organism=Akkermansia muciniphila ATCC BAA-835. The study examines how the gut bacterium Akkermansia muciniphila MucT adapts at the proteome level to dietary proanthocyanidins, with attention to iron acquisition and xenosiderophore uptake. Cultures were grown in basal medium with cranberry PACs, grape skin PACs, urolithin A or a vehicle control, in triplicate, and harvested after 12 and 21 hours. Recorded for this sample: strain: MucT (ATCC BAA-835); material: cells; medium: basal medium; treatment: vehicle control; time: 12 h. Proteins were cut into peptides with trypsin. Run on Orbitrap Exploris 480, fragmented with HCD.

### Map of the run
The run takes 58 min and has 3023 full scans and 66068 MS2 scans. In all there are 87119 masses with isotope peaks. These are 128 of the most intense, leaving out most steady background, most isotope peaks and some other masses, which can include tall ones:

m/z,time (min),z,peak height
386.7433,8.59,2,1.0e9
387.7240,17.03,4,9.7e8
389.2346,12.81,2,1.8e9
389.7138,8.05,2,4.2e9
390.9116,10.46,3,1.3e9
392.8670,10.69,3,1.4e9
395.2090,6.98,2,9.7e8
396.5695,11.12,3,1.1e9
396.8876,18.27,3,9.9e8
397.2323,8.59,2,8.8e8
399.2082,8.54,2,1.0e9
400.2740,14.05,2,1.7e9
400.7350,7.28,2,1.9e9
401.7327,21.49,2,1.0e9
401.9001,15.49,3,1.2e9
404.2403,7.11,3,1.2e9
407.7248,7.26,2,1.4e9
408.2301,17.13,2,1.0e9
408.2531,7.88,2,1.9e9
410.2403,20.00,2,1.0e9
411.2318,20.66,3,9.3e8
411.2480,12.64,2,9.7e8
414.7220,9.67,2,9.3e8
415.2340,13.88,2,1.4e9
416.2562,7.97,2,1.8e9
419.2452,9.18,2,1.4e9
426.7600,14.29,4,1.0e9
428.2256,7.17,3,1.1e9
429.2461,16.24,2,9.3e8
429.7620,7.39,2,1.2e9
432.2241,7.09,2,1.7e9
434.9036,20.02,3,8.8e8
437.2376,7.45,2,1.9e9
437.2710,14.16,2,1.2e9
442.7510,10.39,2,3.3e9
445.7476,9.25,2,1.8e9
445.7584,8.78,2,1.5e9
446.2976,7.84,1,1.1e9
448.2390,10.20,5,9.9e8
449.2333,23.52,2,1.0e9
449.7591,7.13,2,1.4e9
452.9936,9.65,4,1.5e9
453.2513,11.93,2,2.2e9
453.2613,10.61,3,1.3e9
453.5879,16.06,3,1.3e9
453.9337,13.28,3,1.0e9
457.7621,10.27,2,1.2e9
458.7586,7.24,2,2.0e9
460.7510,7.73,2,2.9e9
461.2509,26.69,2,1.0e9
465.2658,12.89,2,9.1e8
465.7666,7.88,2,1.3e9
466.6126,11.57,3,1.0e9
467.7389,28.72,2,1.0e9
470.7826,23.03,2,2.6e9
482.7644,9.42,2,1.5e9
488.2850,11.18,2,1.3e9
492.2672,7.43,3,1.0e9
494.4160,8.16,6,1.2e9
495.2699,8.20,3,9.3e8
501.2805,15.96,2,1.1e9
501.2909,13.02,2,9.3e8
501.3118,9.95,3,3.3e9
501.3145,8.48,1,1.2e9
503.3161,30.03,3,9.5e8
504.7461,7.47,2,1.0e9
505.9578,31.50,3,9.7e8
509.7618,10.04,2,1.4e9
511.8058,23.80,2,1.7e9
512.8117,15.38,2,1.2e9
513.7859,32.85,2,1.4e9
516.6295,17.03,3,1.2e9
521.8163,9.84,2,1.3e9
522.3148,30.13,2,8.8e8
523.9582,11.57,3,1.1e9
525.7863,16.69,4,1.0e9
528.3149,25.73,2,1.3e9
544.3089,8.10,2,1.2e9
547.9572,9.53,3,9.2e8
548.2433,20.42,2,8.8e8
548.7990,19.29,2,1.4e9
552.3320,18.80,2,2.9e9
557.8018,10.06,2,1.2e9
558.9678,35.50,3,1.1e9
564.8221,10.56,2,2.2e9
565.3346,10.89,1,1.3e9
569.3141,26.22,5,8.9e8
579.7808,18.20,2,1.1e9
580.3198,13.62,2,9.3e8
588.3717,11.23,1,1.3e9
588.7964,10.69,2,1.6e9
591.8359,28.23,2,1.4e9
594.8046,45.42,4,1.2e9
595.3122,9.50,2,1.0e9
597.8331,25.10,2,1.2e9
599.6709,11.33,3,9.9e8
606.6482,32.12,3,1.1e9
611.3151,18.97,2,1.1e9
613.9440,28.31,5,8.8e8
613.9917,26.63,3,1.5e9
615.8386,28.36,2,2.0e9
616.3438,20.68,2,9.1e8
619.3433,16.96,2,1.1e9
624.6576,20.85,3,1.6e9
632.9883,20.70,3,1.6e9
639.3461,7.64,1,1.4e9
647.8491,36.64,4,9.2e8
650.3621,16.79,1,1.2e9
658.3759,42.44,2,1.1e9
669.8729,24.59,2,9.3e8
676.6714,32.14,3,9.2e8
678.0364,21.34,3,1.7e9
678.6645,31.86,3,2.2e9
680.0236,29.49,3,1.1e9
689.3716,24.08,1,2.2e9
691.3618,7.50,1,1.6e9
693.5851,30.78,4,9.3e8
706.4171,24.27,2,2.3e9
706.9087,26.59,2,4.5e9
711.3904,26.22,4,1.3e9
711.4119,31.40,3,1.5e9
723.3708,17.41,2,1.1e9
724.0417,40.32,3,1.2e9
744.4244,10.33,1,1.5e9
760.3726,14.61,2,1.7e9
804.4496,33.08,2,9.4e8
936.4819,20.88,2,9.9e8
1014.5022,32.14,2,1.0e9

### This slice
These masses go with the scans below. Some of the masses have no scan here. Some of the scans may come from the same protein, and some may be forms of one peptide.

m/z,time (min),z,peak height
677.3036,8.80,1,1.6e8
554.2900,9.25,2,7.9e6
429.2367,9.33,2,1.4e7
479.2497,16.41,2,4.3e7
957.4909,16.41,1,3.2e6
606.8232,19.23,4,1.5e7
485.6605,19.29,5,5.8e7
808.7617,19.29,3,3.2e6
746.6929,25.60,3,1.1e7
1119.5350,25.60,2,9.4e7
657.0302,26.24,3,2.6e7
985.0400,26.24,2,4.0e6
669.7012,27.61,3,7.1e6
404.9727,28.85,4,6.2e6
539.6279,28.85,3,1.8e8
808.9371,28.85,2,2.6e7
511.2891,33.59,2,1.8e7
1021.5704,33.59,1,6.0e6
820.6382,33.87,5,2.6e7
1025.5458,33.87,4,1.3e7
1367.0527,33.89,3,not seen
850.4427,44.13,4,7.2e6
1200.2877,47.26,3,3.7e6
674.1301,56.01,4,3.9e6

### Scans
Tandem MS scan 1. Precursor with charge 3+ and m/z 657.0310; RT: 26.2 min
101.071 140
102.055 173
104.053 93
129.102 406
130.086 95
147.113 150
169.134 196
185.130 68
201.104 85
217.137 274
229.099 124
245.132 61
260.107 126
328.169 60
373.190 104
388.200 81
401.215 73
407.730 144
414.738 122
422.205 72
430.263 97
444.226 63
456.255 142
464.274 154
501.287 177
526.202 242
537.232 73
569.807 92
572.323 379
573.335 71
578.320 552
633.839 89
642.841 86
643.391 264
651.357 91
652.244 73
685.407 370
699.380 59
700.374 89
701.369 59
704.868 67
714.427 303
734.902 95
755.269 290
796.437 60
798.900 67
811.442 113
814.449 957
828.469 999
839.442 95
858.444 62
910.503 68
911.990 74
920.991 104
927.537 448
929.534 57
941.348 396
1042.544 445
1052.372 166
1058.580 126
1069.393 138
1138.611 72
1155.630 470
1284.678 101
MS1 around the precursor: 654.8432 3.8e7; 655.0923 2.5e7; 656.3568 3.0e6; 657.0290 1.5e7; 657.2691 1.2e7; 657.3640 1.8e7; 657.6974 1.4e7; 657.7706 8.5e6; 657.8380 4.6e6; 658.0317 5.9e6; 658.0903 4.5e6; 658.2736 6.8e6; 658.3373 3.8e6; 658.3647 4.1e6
Likeliest peptide: KGMALAIEPMVNAGRPSVK (confidence 0.99)
From: Methionine aminopeptidase (map, B2UQN2)
Annotation: 102.055 -> immonium E, 104.053 -> immonium M, 129.102 -> y1-H2O, 130.086 -> y1-NH3, 147.113 -> y1, 185.130 -> int AL, 201.104 -> int PM-CO, 229.099 -> int PM, 260.107 -> int GMA, 328.169 -> int PMV, 373.190 -> int GMAL, 388.200 -> b4, 407.730 -> b8 2+, 414.738 -> y8 2+, 430.263 -> y4, 456.255 -> b9 2+, 464.274 -> y9 2+, 501.287 -> b5, 569.807 -> y11-NH3 2+, 572.323 -> b6, 578.320 -> y11 2+, 633.839 -> y12-H2O 2+, 642.841 -> y12 2+, 643.391 -> y6, 651.357 -> p-NH3 3+, 685.407 -> b7, 699.380 -> y13 2+, 714.427 -> y7, 734.902 -> y14 2+, 796.437 -> b8-H2O, 811.442 -> y8-NH3, 814.449 -> b8, 828.469 -> y8, 911.990 -> b18 2+, 920.991 -> y18 2+, 927.537 -> y9, 1042.544 -> b10, 1058.580 -> y10, 1138.611 -> y11-NH3, 1155.630 -> y11, 1284.678 -> y12

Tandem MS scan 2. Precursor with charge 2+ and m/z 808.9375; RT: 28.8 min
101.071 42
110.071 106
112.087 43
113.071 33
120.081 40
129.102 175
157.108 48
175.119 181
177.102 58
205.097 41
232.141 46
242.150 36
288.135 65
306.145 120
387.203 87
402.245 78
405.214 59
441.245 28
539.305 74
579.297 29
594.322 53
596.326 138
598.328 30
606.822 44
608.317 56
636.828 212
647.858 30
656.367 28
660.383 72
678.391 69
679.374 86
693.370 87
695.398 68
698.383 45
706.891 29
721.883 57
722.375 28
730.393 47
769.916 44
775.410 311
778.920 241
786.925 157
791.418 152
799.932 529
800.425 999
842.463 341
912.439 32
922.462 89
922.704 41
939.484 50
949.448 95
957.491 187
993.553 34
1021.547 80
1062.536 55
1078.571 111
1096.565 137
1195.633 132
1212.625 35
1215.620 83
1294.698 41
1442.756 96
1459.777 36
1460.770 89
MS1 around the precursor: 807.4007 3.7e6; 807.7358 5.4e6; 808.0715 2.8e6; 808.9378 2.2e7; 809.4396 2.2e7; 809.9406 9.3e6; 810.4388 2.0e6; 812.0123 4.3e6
Likeliest peptide: GFTVVRDFVGHGIGR (confidence 0.99)
From: Methionine aminopeptidase (map, B2UQN2)
Annotation: 110.071 -> immonium H, 112.087 -> immonium R-NH3, 120.081 -> immonium F, 157.108 -> y1-H2O, 175.119 -> y1, 177.102 -> a2, 205.097 -> b2, 232.141 -> y2, 288.135 -> b3-H2O, 306.145 -> b3, 387.203 -> b4-H2O, 402.245 -> y4, 405.214 -> b4, 539.305 -> y5, 579.297 -> y6-NH3, 596.326 -> y6, 608.317 -> b11 2+, 636.828 -> b12 2+, 647.858 -> y12-NH3 2+, 656.367 -> y12 2+, 660.383 -> b6, 693.370 -> b13 2+, 695.398 -> y7, 698.383 -> y13-NH3 2+, 706.891 -> y13 2+, 721.883 -> b14 2+, 775.410 -> b7, 799.932 -> p-H2O 2+, 800.425 -> p-NH3 2+, 842.463 -> y8, 939.484 -> y9-H2O, 957.491 -> y9, 993.553 -> a9, 1021.547 -> b9, 1078.571 -> b10, 1096.565 -> y10-NH3, 1195.633 -> y11-NH3, 1215.620 -> b11, 1294.698 -> y12-NH3, 1442.756 -> b14

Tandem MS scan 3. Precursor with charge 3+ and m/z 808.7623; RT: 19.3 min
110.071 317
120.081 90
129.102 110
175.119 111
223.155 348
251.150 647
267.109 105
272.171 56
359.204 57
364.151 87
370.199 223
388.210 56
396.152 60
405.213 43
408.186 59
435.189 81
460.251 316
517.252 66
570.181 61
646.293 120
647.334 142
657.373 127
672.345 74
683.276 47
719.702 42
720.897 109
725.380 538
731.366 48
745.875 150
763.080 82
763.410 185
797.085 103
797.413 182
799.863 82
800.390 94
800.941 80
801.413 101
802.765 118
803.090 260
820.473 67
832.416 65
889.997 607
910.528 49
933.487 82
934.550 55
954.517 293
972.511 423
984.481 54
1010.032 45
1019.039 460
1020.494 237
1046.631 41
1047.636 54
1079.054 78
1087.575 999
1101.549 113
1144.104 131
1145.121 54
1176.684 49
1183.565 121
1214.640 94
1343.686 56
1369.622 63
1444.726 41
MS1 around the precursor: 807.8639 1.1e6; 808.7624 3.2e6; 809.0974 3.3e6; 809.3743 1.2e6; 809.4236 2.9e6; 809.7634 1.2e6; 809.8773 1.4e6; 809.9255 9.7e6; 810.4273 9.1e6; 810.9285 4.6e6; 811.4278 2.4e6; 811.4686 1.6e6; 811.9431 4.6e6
Likeliest peptide: HLHEEPQIPNYRPHYKLPR (confidence 0.99)
From: Methionine aminopeptidase (map, B2UQN2)
Annotation: 110.071 -> immonium H, 175.119 -> y1, 223.155 -> a2, 251.150 -> b2, 267.109 -> int HE, 272.171 -> y2, 370.199 -> b3-H2O, 388.210 -> b3, 396.152 -> int HEE, 517.252 -> b4, 646.293 -> b5, 720.897 -> y11 2+, 725.380 -> y17 3+, 763.080 -> y18 3+, 763.410 -> y18 3+ 13C, 802.765 -> p-H2O 3+, 803.090 -> p-NH3 3+, 889.997 -> y14 2+, 910.528 -> y7, 954.517 -> y15 2+, 984.481 -> b8, 1010.032 -> y16-H2O 2+, 1019.039 -> y16 2+, 1079.054 -> y17-NH3 2+, 1087.575 -> y17 2+, 1144.104 -> y18 2+

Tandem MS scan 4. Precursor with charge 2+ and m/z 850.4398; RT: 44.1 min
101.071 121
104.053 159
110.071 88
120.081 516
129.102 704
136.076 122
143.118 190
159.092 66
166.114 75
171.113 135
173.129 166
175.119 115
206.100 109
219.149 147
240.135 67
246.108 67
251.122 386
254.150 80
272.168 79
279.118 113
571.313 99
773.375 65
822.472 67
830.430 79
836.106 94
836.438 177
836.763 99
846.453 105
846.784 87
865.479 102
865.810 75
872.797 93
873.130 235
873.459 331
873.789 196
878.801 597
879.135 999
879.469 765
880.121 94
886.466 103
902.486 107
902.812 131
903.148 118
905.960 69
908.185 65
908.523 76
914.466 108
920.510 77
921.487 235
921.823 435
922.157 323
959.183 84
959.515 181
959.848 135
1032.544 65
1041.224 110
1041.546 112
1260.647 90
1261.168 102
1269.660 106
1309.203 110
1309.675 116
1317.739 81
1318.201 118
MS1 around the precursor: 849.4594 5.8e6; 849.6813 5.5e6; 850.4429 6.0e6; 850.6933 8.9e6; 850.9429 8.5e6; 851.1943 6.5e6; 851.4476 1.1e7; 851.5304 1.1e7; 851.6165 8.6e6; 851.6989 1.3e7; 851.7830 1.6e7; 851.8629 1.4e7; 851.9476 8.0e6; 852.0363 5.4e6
Likeliest peptide: unidentified

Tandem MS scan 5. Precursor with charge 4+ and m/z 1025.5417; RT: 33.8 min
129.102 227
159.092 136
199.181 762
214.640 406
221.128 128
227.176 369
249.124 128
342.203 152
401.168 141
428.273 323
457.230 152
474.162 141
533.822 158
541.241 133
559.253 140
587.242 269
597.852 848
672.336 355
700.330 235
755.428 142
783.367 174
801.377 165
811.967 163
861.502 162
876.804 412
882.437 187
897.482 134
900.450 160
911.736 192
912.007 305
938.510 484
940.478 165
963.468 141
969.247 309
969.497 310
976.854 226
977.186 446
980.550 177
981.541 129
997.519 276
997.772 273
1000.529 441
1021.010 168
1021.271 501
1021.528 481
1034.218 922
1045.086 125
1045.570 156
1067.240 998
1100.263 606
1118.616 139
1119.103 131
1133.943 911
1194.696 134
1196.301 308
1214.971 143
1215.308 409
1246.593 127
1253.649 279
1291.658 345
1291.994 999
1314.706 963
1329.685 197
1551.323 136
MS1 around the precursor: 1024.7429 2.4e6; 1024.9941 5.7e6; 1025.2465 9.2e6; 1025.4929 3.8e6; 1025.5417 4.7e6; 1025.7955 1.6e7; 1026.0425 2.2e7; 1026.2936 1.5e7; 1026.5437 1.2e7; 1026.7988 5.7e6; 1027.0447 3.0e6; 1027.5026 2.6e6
Likeliest peptide: ILDDGWTVVTADGKPSAHFEHTVIVTDGAPLIVTDRPR (confidence 0.99)
From: Methionine aminopeptidase (map, B2UQN2)
Annotation: 159.092 -> immonium W, 199.181 -> a2, 214.640 -> y3 2+, 227.176 -> b2, 342.203 -> b3, 401.168 -> int LDDG, 428.273 -> y3, 457.230 -> b4, 474.162 -> int DDGW, 533.822 -> y9 2+, 597.852 -> y11 2+, 672.336 -> a6, 700.330 -> b6, 755.428 -> y14 2+, 783.367 -> b7-H2O, 801.377 -> b7, 811.967 -> y15 2+, 861.502 -> y16 2+, 876.804 -> y24 3+, 882.437 -> b8-H2O, 900.450 -> b8, 938.510 -> y26 3+, 976.854 -> y27 3+, 977.186 -> y27 3+ 13C, 980.550 -> y18 2+, 1000.529 -> y28 3+, 1021.271 -> p-NH3 4+, 1021.528 -> p-NH3 4+ 13C, 1034.218 -> y29 3+, 1045.086 -> y19 2+, 1067.240 -> y30 3+, 1100.263 -> y31 3+, 1118.616 -> y20 2+, 1133.943 -> y32 3+, 1194.696 -> y11, 1214.971 -> y34 3+, 1215.308 -> y34 3+ 13C, 1291.658 -> y36 3+, 1291.994 -> y36 3+ 13C, 1314.706 -> y24 2+

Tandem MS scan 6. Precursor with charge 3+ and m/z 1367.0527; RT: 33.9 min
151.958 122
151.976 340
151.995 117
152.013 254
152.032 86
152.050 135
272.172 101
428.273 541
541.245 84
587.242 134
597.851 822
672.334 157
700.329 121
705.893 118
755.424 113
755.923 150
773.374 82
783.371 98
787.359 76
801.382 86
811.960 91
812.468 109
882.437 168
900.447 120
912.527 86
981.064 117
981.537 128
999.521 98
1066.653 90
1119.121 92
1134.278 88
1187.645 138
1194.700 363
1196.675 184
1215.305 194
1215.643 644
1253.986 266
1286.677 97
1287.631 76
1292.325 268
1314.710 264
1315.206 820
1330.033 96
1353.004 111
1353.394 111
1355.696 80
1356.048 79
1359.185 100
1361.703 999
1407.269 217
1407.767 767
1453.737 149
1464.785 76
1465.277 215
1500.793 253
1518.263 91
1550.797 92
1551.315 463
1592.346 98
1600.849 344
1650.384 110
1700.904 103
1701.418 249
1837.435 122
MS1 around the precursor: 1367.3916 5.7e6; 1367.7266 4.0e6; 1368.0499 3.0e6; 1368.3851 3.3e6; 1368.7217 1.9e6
The same neutral mass as scan 5, in a different charge state and at about the same time. The peaks in common include scan 5's b7, b8, y3, y11, y11 2+, y14 2+, y15 2+ and y24 2+.
Likeliest peptide: ILDDGWTVVTADGKPSAHFEHTVIVTDGAPLIVTDRPR (confidence 0.90)
From: Methionine aminopeptidase (map, B2UQN2)
Annotation: 272.172 -> y2, 428.273 -> y3, 597.851 -> y11 2+, 672.334 -> a6, 700.329 -> b6, 705.893 -> y13 2+, 755.424 -> y14 2+, 755.923 -> y14 2+ 13C, 783.371 -> b7-H2O, 801.382 -> b7, 811.960 -> y15 2+, 812.468 -> y15 2+ 13C, 882.437 -> b8-H2O, 900.447 -> b8, 999.521 -> b9, 1066.653 -> y9, 1194.700 -> y11, 1314.710 -> y24 2+, 1407.269 -> y26 2+, 1453.737 -> b14-H2O, 1464.785 -> y27 2+, 1465.277 -> y27 2+ 13C, 1550.797 -> y29 2+

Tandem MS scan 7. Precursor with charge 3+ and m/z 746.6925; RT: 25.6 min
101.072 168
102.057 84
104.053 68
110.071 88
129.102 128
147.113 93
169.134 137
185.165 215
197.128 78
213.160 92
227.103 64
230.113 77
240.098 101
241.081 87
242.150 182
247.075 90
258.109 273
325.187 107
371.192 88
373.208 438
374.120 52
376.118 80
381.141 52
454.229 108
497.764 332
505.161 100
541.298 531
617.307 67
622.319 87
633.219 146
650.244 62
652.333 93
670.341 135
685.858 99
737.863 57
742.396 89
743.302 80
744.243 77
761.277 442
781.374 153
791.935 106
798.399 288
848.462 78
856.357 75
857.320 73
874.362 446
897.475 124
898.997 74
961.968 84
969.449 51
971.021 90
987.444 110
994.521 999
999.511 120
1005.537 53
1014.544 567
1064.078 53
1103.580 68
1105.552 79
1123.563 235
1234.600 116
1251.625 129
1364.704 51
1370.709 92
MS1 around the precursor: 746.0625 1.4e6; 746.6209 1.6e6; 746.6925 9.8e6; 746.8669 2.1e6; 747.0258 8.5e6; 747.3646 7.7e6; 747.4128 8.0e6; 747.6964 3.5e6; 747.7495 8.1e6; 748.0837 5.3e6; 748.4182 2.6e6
Likeliest peptide: MDEEQQIIQEPVQEPAPEK (confidence 0.99)
From: DUF4870 domain-containing protein (Amuc_2134, B2UPR5)
Annotation: 101.072 -> immonium Q, 102.057 -> immonium E, 104.053 -> immonium M, 129.102 -> y1-H2O, 147.113 -> y1, 169.134 -> int PV-CO, 197.128 -> int PV, 227.103 -> int EP, 230.113 -> int EQ-CO, 240.098 -> int EQ-H2O, 242.150 -> int QI, 247.075 -> b2, 258.109 -> int EQ, 325.187 -> int PVQ, 371.192 -> int IQE, 373.208 -> y3, 374.120 -> int DEE, 376.118 -> b3, 454.229 -> int QEPV, 497.764 -> y9 2+, 505.161 -> b4, 541.298 -> y5, 617.307 -> y11-H2O 2+, 622.319 -> int PVQEPA, 633.219 -> b5, 652.333 -> y6-H2O, 670.341 -> y6, 761.277 -> b6, 781.374 -> y7-NH3, 798.399 -> y7, 856.357 -> b7-H2O, 874.362 -> b7, 897.475 -> y8, 987.444 -> b8, 994.521 -> y9, 1105.552 -> y10-H2O, 1123.563 -> y10, 1234.600 -> y11-NH3, 1251.625 -> y11, 1364.704 -> y12

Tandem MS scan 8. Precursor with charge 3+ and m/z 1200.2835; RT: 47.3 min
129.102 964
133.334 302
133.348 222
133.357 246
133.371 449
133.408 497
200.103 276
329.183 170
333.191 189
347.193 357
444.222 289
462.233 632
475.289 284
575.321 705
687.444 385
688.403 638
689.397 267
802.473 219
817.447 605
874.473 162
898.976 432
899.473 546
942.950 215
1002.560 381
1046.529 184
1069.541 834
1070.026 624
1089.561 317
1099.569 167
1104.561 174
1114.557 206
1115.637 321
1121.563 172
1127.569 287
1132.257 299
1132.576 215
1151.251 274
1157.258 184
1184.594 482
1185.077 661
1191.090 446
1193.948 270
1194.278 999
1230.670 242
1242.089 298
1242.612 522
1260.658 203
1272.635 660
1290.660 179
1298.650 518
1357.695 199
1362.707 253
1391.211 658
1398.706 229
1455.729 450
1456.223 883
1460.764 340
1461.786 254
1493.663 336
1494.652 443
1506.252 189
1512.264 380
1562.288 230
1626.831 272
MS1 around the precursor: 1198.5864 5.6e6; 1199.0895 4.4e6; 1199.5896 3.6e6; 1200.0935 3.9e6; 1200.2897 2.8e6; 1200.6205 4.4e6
Likeliest peptide: no peptide assigned

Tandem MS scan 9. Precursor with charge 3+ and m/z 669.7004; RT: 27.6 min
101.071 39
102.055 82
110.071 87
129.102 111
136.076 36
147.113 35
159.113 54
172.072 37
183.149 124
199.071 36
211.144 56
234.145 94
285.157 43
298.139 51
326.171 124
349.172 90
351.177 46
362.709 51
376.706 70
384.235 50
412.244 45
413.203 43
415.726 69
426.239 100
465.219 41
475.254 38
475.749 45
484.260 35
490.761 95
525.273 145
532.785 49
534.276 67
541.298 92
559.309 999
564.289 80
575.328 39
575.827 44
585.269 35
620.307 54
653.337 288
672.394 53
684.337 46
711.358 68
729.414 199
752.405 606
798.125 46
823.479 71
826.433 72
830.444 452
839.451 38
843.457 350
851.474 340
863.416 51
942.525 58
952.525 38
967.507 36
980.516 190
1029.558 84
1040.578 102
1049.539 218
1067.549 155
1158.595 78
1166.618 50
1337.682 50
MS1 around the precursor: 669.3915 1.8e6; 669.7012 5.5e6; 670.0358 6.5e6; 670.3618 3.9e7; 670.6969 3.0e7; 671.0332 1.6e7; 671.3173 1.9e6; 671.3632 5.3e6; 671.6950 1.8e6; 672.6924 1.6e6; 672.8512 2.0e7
Likeliest peptide: VNHNVFKQPIPLMENVK (confidence 0.99)
From: Aminoglycoside phosphotransferase domain-containing protein (Amuc_0030, B2UL88)
Annotation: 101.071 -> immonium Q, 102.055 -> immonium E, 110.071 -> immonium H, 129.102 -> y1-H2O, 147.113 -> y1, 351.177 -> b3, 415.726 -> y7 2+, 465.219 -> b4, 475.254 -> b8-H2O 2+, 475.749 -> b8-NH3 2+, 484.260 -> b8 2+, 532.785 -> b9 2+, 564.289 -> b5, 620.307 -> y5, 711.358 -> b6, 830.444 -> y7, 839.451 -> b7, 967.507 -> b8, 1040.578 -> y9
Probably mixed in: AGVRPGDVVESVNGIPLDSK/3 at m/z 670.36, with 234.145 -> y2, 349.172 -> y3, 384.235 -> b4, 559.309 -> y5, 653.337 -> b7, 672.394 -> y6, 729.414 -> y7, 752.405 -> b8, 843.457 -> y8, 851.474 -> b9, 942.525 -> y9, 980.516 -> b10, 1029.558 -> y10, 1067.549 -> b11, 1158.595 -> y11, 1166.618 -> b12, 1337.682 -> b14

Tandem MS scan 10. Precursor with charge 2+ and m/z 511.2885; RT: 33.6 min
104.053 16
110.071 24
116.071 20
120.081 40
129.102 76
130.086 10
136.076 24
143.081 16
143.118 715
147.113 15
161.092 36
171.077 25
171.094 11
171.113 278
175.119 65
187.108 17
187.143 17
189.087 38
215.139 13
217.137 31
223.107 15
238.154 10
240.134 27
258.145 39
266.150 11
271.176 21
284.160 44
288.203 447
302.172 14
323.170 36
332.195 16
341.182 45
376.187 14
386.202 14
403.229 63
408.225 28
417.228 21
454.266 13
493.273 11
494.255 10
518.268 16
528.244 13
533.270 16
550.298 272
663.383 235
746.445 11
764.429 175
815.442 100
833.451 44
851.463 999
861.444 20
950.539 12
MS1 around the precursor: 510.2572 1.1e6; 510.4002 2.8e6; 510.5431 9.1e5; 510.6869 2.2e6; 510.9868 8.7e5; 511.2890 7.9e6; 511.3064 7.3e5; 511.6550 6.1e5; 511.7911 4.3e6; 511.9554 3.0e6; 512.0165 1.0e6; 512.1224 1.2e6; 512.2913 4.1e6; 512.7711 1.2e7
Likeliest peptide: AVSTLFDLR (confidence 0.99)
From: Aminoglycoside phosphotransferase domain-containing protein (Amuc_0030, B2UL88)
Annotation: 120.081 -> immonium F, 143.118 -> a2, 161.092 -> int ST-CO, 171.077 -> int ST-H2O, 171.113 -> b2, 175.119 -> y1, 187.108 -> int VS, 187.143 -> int TL-CO, 189.087 -> int ST, 215.139 -> int TL, 240.134 -> b3-H2O, 258.145 -> b3, 271.176 -> y2-NH3, 284.160 -> int STL-H2O, 288.203 -> y2, 302.172 -> int STL, 332.195 -> y5 2+, 341.182 -> b4-H2O, 376.187 -> int LFD, 386.202 -> y3-NH3, 403.229 -> y3, 417.228 -> y7-H2O 2+, 454.266 -> b5-H2O, 533.270 -> y4-NH3, 550.298 -> y4, 663.383 -> y5, 764.429 -> y6, 833.451 -> y7-H2O, 851.463 -> y7, 950.539 -> y8

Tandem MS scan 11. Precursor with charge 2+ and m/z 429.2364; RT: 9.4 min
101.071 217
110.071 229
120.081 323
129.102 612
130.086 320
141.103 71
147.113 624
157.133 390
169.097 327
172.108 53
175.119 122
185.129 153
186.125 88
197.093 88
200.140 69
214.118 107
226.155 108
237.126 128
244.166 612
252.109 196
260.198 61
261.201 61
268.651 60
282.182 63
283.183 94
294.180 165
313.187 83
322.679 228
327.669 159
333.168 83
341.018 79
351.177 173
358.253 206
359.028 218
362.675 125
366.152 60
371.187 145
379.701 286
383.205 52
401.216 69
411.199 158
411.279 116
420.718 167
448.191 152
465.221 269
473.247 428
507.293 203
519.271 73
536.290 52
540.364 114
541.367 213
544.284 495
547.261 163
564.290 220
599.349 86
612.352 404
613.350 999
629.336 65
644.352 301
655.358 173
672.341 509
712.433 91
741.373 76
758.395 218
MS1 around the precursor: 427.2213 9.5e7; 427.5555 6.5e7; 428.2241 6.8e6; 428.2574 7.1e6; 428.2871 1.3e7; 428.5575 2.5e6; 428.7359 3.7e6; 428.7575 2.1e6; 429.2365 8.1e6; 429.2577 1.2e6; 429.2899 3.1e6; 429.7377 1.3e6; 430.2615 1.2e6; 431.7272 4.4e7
Relative to scan 9, this peptide measures about 1149.62 Da lighter. The peaks in common include scan 9's b3, b4, b5 and y1.
Likeliest peptide: VNHNVFK (confidence 0.99)
From: Aminoglycoside phosphotransferase domain-containing protein (Amuc_0030, B2UL88)
Annotation: 110.071 -> immonium H, 120.081 -> immonium F, 129.102 -> y1-H2O, 130.086 -> y1-NH3, 147.113 -> y1, 186.125 -> a2, 197.093 -> b2-NH3, 214.118 -> b2, 294.180 -> y2, 322.679 -> y5 2+, 333.168 -> b3-H2O, 351.177 -> b3, 366.152 -> int NHN, 371.187 -> y6-NH3 2+, 379.701 -> y6 2+, 420.718 -> p-NH3 2+, 448.191 -> b4-NH3, 465.221 -> b4, 507.293 -> y4, 536.290 -> a5, 547.261 -> b5-NH3, 564.290 -> b5, 644.352 -> y5, 741.373 -> y6-NH3, 758.395 -> y6

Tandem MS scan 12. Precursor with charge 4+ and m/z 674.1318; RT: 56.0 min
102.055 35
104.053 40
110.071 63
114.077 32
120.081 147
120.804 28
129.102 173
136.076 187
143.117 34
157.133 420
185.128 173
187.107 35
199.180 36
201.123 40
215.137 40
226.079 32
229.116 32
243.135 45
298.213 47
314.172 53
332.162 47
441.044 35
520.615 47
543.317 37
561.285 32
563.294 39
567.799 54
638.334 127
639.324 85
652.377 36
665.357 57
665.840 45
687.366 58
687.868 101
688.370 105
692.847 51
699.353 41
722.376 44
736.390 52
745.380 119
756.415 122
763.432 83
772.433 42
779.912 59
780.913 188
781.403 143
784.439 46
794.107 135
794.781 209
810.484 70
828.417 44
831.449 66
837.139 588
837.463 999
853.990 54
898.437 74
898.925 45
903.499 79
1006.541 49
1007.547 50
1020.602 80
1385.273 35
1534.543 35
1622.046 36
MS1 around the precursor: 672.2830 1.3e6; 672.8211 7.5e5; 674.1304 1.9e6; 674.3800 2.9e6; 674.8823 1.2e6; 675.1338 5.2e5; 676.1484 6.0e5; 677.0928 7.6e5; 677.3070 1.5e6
Likeliest peptide: AIELVRPGALLADVC[+71.0371]AAVEGFVRPR (confidence 0.35)
From: Methionine aminopeptidase (map, B2UQN2), if the peptide is right
Annotation: 102.055 -> immonium E, 120.081 -> immonium F, 157.133 -> a2, 185.128 -> b2, 298.213 -> int ALL, 314.172 -> b3, 638.334 -> y11 2+, 687.868 -> y12 2+, 688.370 -> y12 2+ 13C, 736.390 -> y13-H2O 2+, 745.380 -> y13 2+, 756.415 -> y21 3+, 780.913 -> y14 2+, 794.107 -> y22 3+, 837.139 -> y23 3+, 1006.541 -> y19 2+, 1020.602 -> b10

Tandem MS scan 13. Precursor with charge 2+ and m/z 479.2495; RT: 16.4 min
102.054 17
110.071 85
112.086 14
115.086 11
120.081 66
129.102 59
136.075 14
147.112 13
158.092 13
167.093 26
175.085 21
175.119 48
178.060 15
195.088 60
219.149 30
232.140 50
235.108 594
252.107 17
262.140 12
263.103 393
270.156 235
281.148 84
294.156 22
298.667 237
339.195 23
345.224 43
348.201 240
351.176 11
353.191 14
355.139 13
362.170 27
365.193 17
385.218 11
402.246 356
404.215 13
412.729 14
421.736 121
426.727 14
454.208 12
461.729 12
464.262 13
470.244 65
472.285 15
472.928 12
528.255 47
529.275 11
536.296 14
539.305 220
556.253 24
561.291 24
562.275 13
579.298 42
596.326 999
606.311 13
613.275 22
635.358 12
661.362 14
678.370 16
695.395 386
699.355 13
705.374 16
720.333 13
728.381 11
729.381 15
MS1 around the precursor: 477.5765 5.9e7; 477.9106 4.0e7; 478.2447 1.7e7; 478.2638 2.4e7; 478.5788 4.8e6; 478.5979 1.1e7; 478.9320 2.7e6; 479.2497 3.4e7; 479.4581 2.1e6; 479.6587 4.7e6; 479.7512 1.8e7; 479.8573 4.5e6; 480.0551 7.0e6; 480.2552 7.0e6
Compared with scan 2, this peptide measures about 659.38 Da lighter. Recurring here: that scan's y1, y2, y4, y5, y6 and y7. Moved by the same mass: scan 2's b9 to 362.170 (b3 here), b11 to 556.253 (b5 here).
Likeliest peptide: DFVGHGIGR (confidence 0.99)
From: Methionine aminopeptidase (map, B2UQN2)
Annotation: 110.071 -> immonium H, 112.086 -> immonium R-NH3, 120.081 -> immonium F, 158.092 -> y1-NH3, 167.093 -> int GH-CO, 175.119 -> y1, 195.088 -> int GH, 232.140 -> y2, 235.108 -> a2, 252.107 -> int GHG, 263.103 -> b2, 270.156 -> y5 2+, 294.156 -> int VGH, 298.667 -> y6 2+, 345.224 -> y3, 348.201 -> y7 2+, 351.176 -> int VGHG, 362.170 -> b3, 365.193 -> int GHGI, 385.218 -> y4-NH3, 402.246 -> y4, 421.736 -> y8 2+, 470.244 -> p-H2O 2+, 528.255 -> a5, 539.305 -> y5, 556.253 -> b5, 579.298 -> y6-NH3, 596.326 -> y6, 613.275 -> b6, 678.370 -> y7-NH3, 695.395 -> y7

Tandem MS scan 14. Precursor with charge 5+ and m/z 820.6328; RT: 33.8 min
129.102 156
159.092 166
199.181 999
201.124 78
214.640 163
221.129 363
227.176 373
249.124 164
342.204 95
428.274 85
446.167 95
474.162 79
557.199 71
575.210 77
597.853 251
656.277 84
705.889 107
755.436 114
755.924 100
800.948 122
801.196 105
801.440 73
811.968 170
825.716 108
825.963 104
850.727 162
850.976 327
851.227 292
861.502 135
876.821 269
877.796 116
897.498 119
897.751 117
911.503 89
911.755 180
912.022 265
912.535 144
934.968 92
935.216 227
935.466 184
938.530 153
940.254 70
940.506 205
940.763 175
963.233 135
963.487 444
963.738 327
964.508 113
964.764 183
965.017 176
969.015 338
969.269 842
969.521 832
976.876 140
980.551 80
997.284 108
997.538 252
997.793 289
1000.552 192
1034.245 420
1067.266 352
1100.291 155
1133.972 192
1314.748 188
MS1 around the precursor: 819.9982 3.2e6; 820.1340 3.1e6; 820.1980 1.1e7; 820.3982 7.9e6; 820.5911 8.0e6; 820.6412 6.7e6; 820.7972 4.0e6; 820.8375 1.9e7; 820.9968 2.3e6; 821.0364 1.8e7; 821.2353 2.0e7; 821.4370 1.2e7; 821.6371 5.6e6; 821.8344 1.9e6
Same neutral mass as scan 6, at another charge and at about the same time. Recurring here: that scan's y3, y11 2+, y13 2+ and y15 2+.
Likeliest peptide: ILDDGWTVVTADGKPSAHFEHTVIVTDGAPLIVTDRPR (confidence 0.90)
From: Methionine aminopeptidase (map, B2UQN2)
Annotation: 159.092 -> immonium W, 199.181 -> a2, 214.640 -> y3 2+, 227.176 -> b2, 342.204 -> b3, 428.274 -> y3, 474.162 -> int DDGW, 597.853 -> y11 2+, 705.889 -> y13 2+, 811.968 -> y15 2+, 861.502 -> y16 2+, 912.022 -> y17 2+, 980.551 -> y18 2+

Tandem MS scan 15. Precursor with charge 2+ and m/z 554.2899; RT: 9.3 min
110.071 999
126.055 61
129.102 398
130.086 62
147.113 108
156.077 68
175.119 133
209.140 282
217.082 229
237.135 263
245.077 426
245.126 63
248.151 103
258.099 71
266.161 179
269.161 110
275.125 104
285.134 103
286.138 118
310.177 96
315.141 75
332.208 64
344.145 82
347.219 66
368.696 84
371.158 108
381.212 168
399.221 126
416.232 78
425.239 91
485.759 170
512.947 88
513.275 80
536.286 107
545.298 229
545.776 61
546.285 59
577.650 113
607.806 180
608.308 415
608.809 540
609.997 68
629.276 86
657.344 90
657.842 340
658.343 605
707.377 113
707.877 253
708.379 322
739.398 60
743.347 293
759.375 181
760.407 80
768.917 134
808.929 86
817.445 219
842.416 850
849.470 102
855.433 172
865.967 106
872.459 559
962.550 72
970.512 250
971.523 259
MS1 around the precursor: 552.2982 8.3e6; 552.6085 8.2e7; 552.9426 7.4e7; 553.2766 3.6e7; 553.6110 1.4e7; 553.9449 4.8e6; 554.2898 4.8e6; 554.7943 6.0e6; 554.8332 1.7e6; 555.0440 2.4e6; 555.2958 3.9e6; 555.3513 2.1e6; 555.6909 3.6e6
Likeliest peptide: HKVGNSFYR (confidence 0.99)
From: Methionine aminopeptidase (map, B2UQN2)
Annotation: 110.071 -> immonium H, 175.119 -> y1, 248.151 -> b2-H2O, 266.161 -> b2, 347.219 -> b3-H2O, 485.759 -> y8 2+, 545.776 -> p-NH3 2+, 743.347 -> y6, 842.416 -> y7, 970.512 -> y8, 971.523 -> y8 13C

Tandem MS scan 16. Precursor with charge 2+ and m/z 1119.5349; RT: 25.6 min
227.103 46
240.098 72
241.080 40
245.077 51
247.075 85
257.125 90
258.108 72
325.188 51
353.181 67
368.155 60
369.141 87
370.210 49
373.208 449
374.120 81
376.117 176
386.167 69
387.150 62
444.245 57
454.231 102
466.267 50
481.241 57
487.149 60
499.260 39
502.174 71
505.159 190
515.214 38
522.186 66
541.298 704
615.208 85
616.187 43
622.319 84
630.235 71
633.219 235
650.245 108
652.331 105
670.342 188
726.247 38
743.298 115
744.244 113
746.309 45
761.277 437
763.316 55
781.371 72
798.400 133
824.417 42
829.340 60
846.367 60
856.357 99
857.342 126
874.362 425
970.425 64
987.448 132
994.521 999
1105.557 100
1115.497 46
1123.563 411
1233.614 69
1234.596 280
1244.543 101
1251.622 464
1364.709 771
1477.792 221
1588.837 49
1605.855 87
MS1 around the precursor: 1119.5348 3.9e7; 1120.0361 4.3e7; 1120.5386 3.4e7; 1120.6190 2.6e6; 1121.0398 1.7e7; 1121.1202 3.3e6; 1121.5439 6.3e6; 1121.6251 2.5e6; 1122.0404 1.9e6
Same neutral mass as scan 7, in a different charge state and at about the same time. The peaks in common include that scan's y3, y5, y6, y7, y9, y10, y11 and y12.
Likeliest peptide: MDEEQQIIQEPVQEPAPEK (confidence 0.99)
From: DUF4870 domain-containing protein (Amuc_2134, B2UPR5)
Annotation: 227.103 -> int EP, 240.098 -> int EQ-H2O, 245.077 -> int DE, 247.075 -> b2, 257.125 -> int QQ, 258.108 -> int EQ, 325.188 -> int PVQ, 368.155 -> int EQQ-H2O, 369.141 -> int EEQ-H2O, 370.210 -> int QQI, 373.208 -> y3, 374.120 -> int DEE, 376.117 -> b3, 386.167 -> int EQQ, 387.150 -> int EEQ, 444.245 -> y4, 454.231 -> int QEPV, 487.149 -> b4-H2O, 505.159 -> b4, 515.214 -> int EEQQ, 541.298 -> y5, 615.208 -> b5-H2O, 616.187 -> b5-NH3, 622.319 -> int PVQEPA, 633.219 -> b5, 652.331 -> y6-H2O, 670.342 -> y6, 744.244 -> b6-NH3, 761.277 -> b6, 781.371 -> y7-NH3, 798.400 -> y7, 846.367 -> a7, 856.357 -> b7-H2O, 857.342 -> b7-NH3, 874.362 -> b7, 970.425 -> b8-NH3, 987.448 -> b8, 994.521 -> y9, 1105.557 -> y10-H2O, 1115.497 -> b9, 1123.563 -> y10, 1233.614 -> y11-H2O, 1234.596 -> y11-NH3, 1244.543 -> b10, 1251.622 -> y11, 1364.709 -> y12, 1477.792 -> y13, 1605.855 -> y14

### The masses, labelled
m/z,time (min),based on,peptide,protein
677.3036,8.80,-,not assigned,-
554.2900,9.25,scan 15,HKVGNSFYR,map
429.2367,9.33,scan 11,VNHNVFK,Aminoglycoside phosphotransferase domain-containing protein (B2UL88)
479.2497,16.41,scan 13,DFVGHGIGR,map
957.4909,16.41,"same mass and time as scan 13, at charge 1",DFVGHGIGR,map
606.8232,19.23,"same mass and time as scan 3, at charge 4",HLHEEPQIPNYRPHYKLPR,map
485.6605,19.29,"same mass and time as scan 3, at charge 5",HLHEEPQIPNYRPHYKLPR,map
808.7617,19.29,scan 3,HLHEEPQIPNYRPHYKLPR,map
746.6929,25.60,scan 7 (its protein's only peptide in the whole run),MDEEQQIIQEPVQEPAPEK,DUF4870 domain-containing protein (B2UPR5) (rests on one peptide)
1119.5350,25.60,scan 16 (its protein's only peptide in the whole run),MDEEQQIIQEPVQEPAPEK,DUF4870 domain-containing protein (B2UPR5) (rests on one peptide)
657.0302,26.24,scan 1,KGMALAIEPMVNAGRPSVK,map
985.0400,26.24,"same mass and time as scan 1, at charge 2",KGMALAIEPMVNAGRPSVK,map
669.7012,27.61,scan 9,VNHNVFKQPIPLMENVK,Aminoglycoside phosphotransferase domain-containing protein (B2UL88)
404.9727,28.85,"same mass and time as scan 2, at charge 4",GFTVVRDFVGHGIGR,map
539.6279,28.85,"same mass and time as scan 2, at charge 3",GFTVVRDFVGHGIGR,map
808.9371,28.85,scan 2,GFTVVRDFVGHGIGR,map
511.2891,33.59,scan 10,AVSTLFDLR,Aminoglycoside phosphotransferase domain-containing protein (B2UL88)
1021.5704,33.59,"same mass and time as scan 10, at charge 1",AVSTLFDLR,Aminoglycoside phosphotransferase domain-containing protein (B2UL88)
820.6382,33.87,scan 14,ILDDGWTVVTADGKPSAHFEHTVIVTDGAPLIVTDRPR,map
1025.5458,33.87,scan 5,ILDDGWTVVTADGKPSAHFEHTVIVTDGAPLIVTDRPR,map
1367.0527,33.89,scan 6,ILDDGWTVVTADGKPSAHFEHTVIVTDGAPLIVTDRPR,map
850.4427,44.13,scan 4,not assigned,-
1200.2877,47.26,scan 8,not assigned,-
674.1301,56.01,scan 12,AIELVRPGALLADVC[+71.0371]AAVEGFVRPR (only a guess),"map, if the peptide is right"

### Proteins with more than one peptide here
- Scans 1, 2, 3, 5, 6, 13, 14 and 15: 6 peptides of Methionine aminopeptidase (map, B2UQN2). These scans cover residues 54-62, 161-194 and 197-253 of its 265 residues. Scan 12 may belong here too.
- Scans 9, 10 and 11: 3 peptides of Aminoglycoside phosphotransferase domain-containing protein (Amuc_0030, B2UL88). These scans cover residues 6-14 and 50-66 of its 364 residues.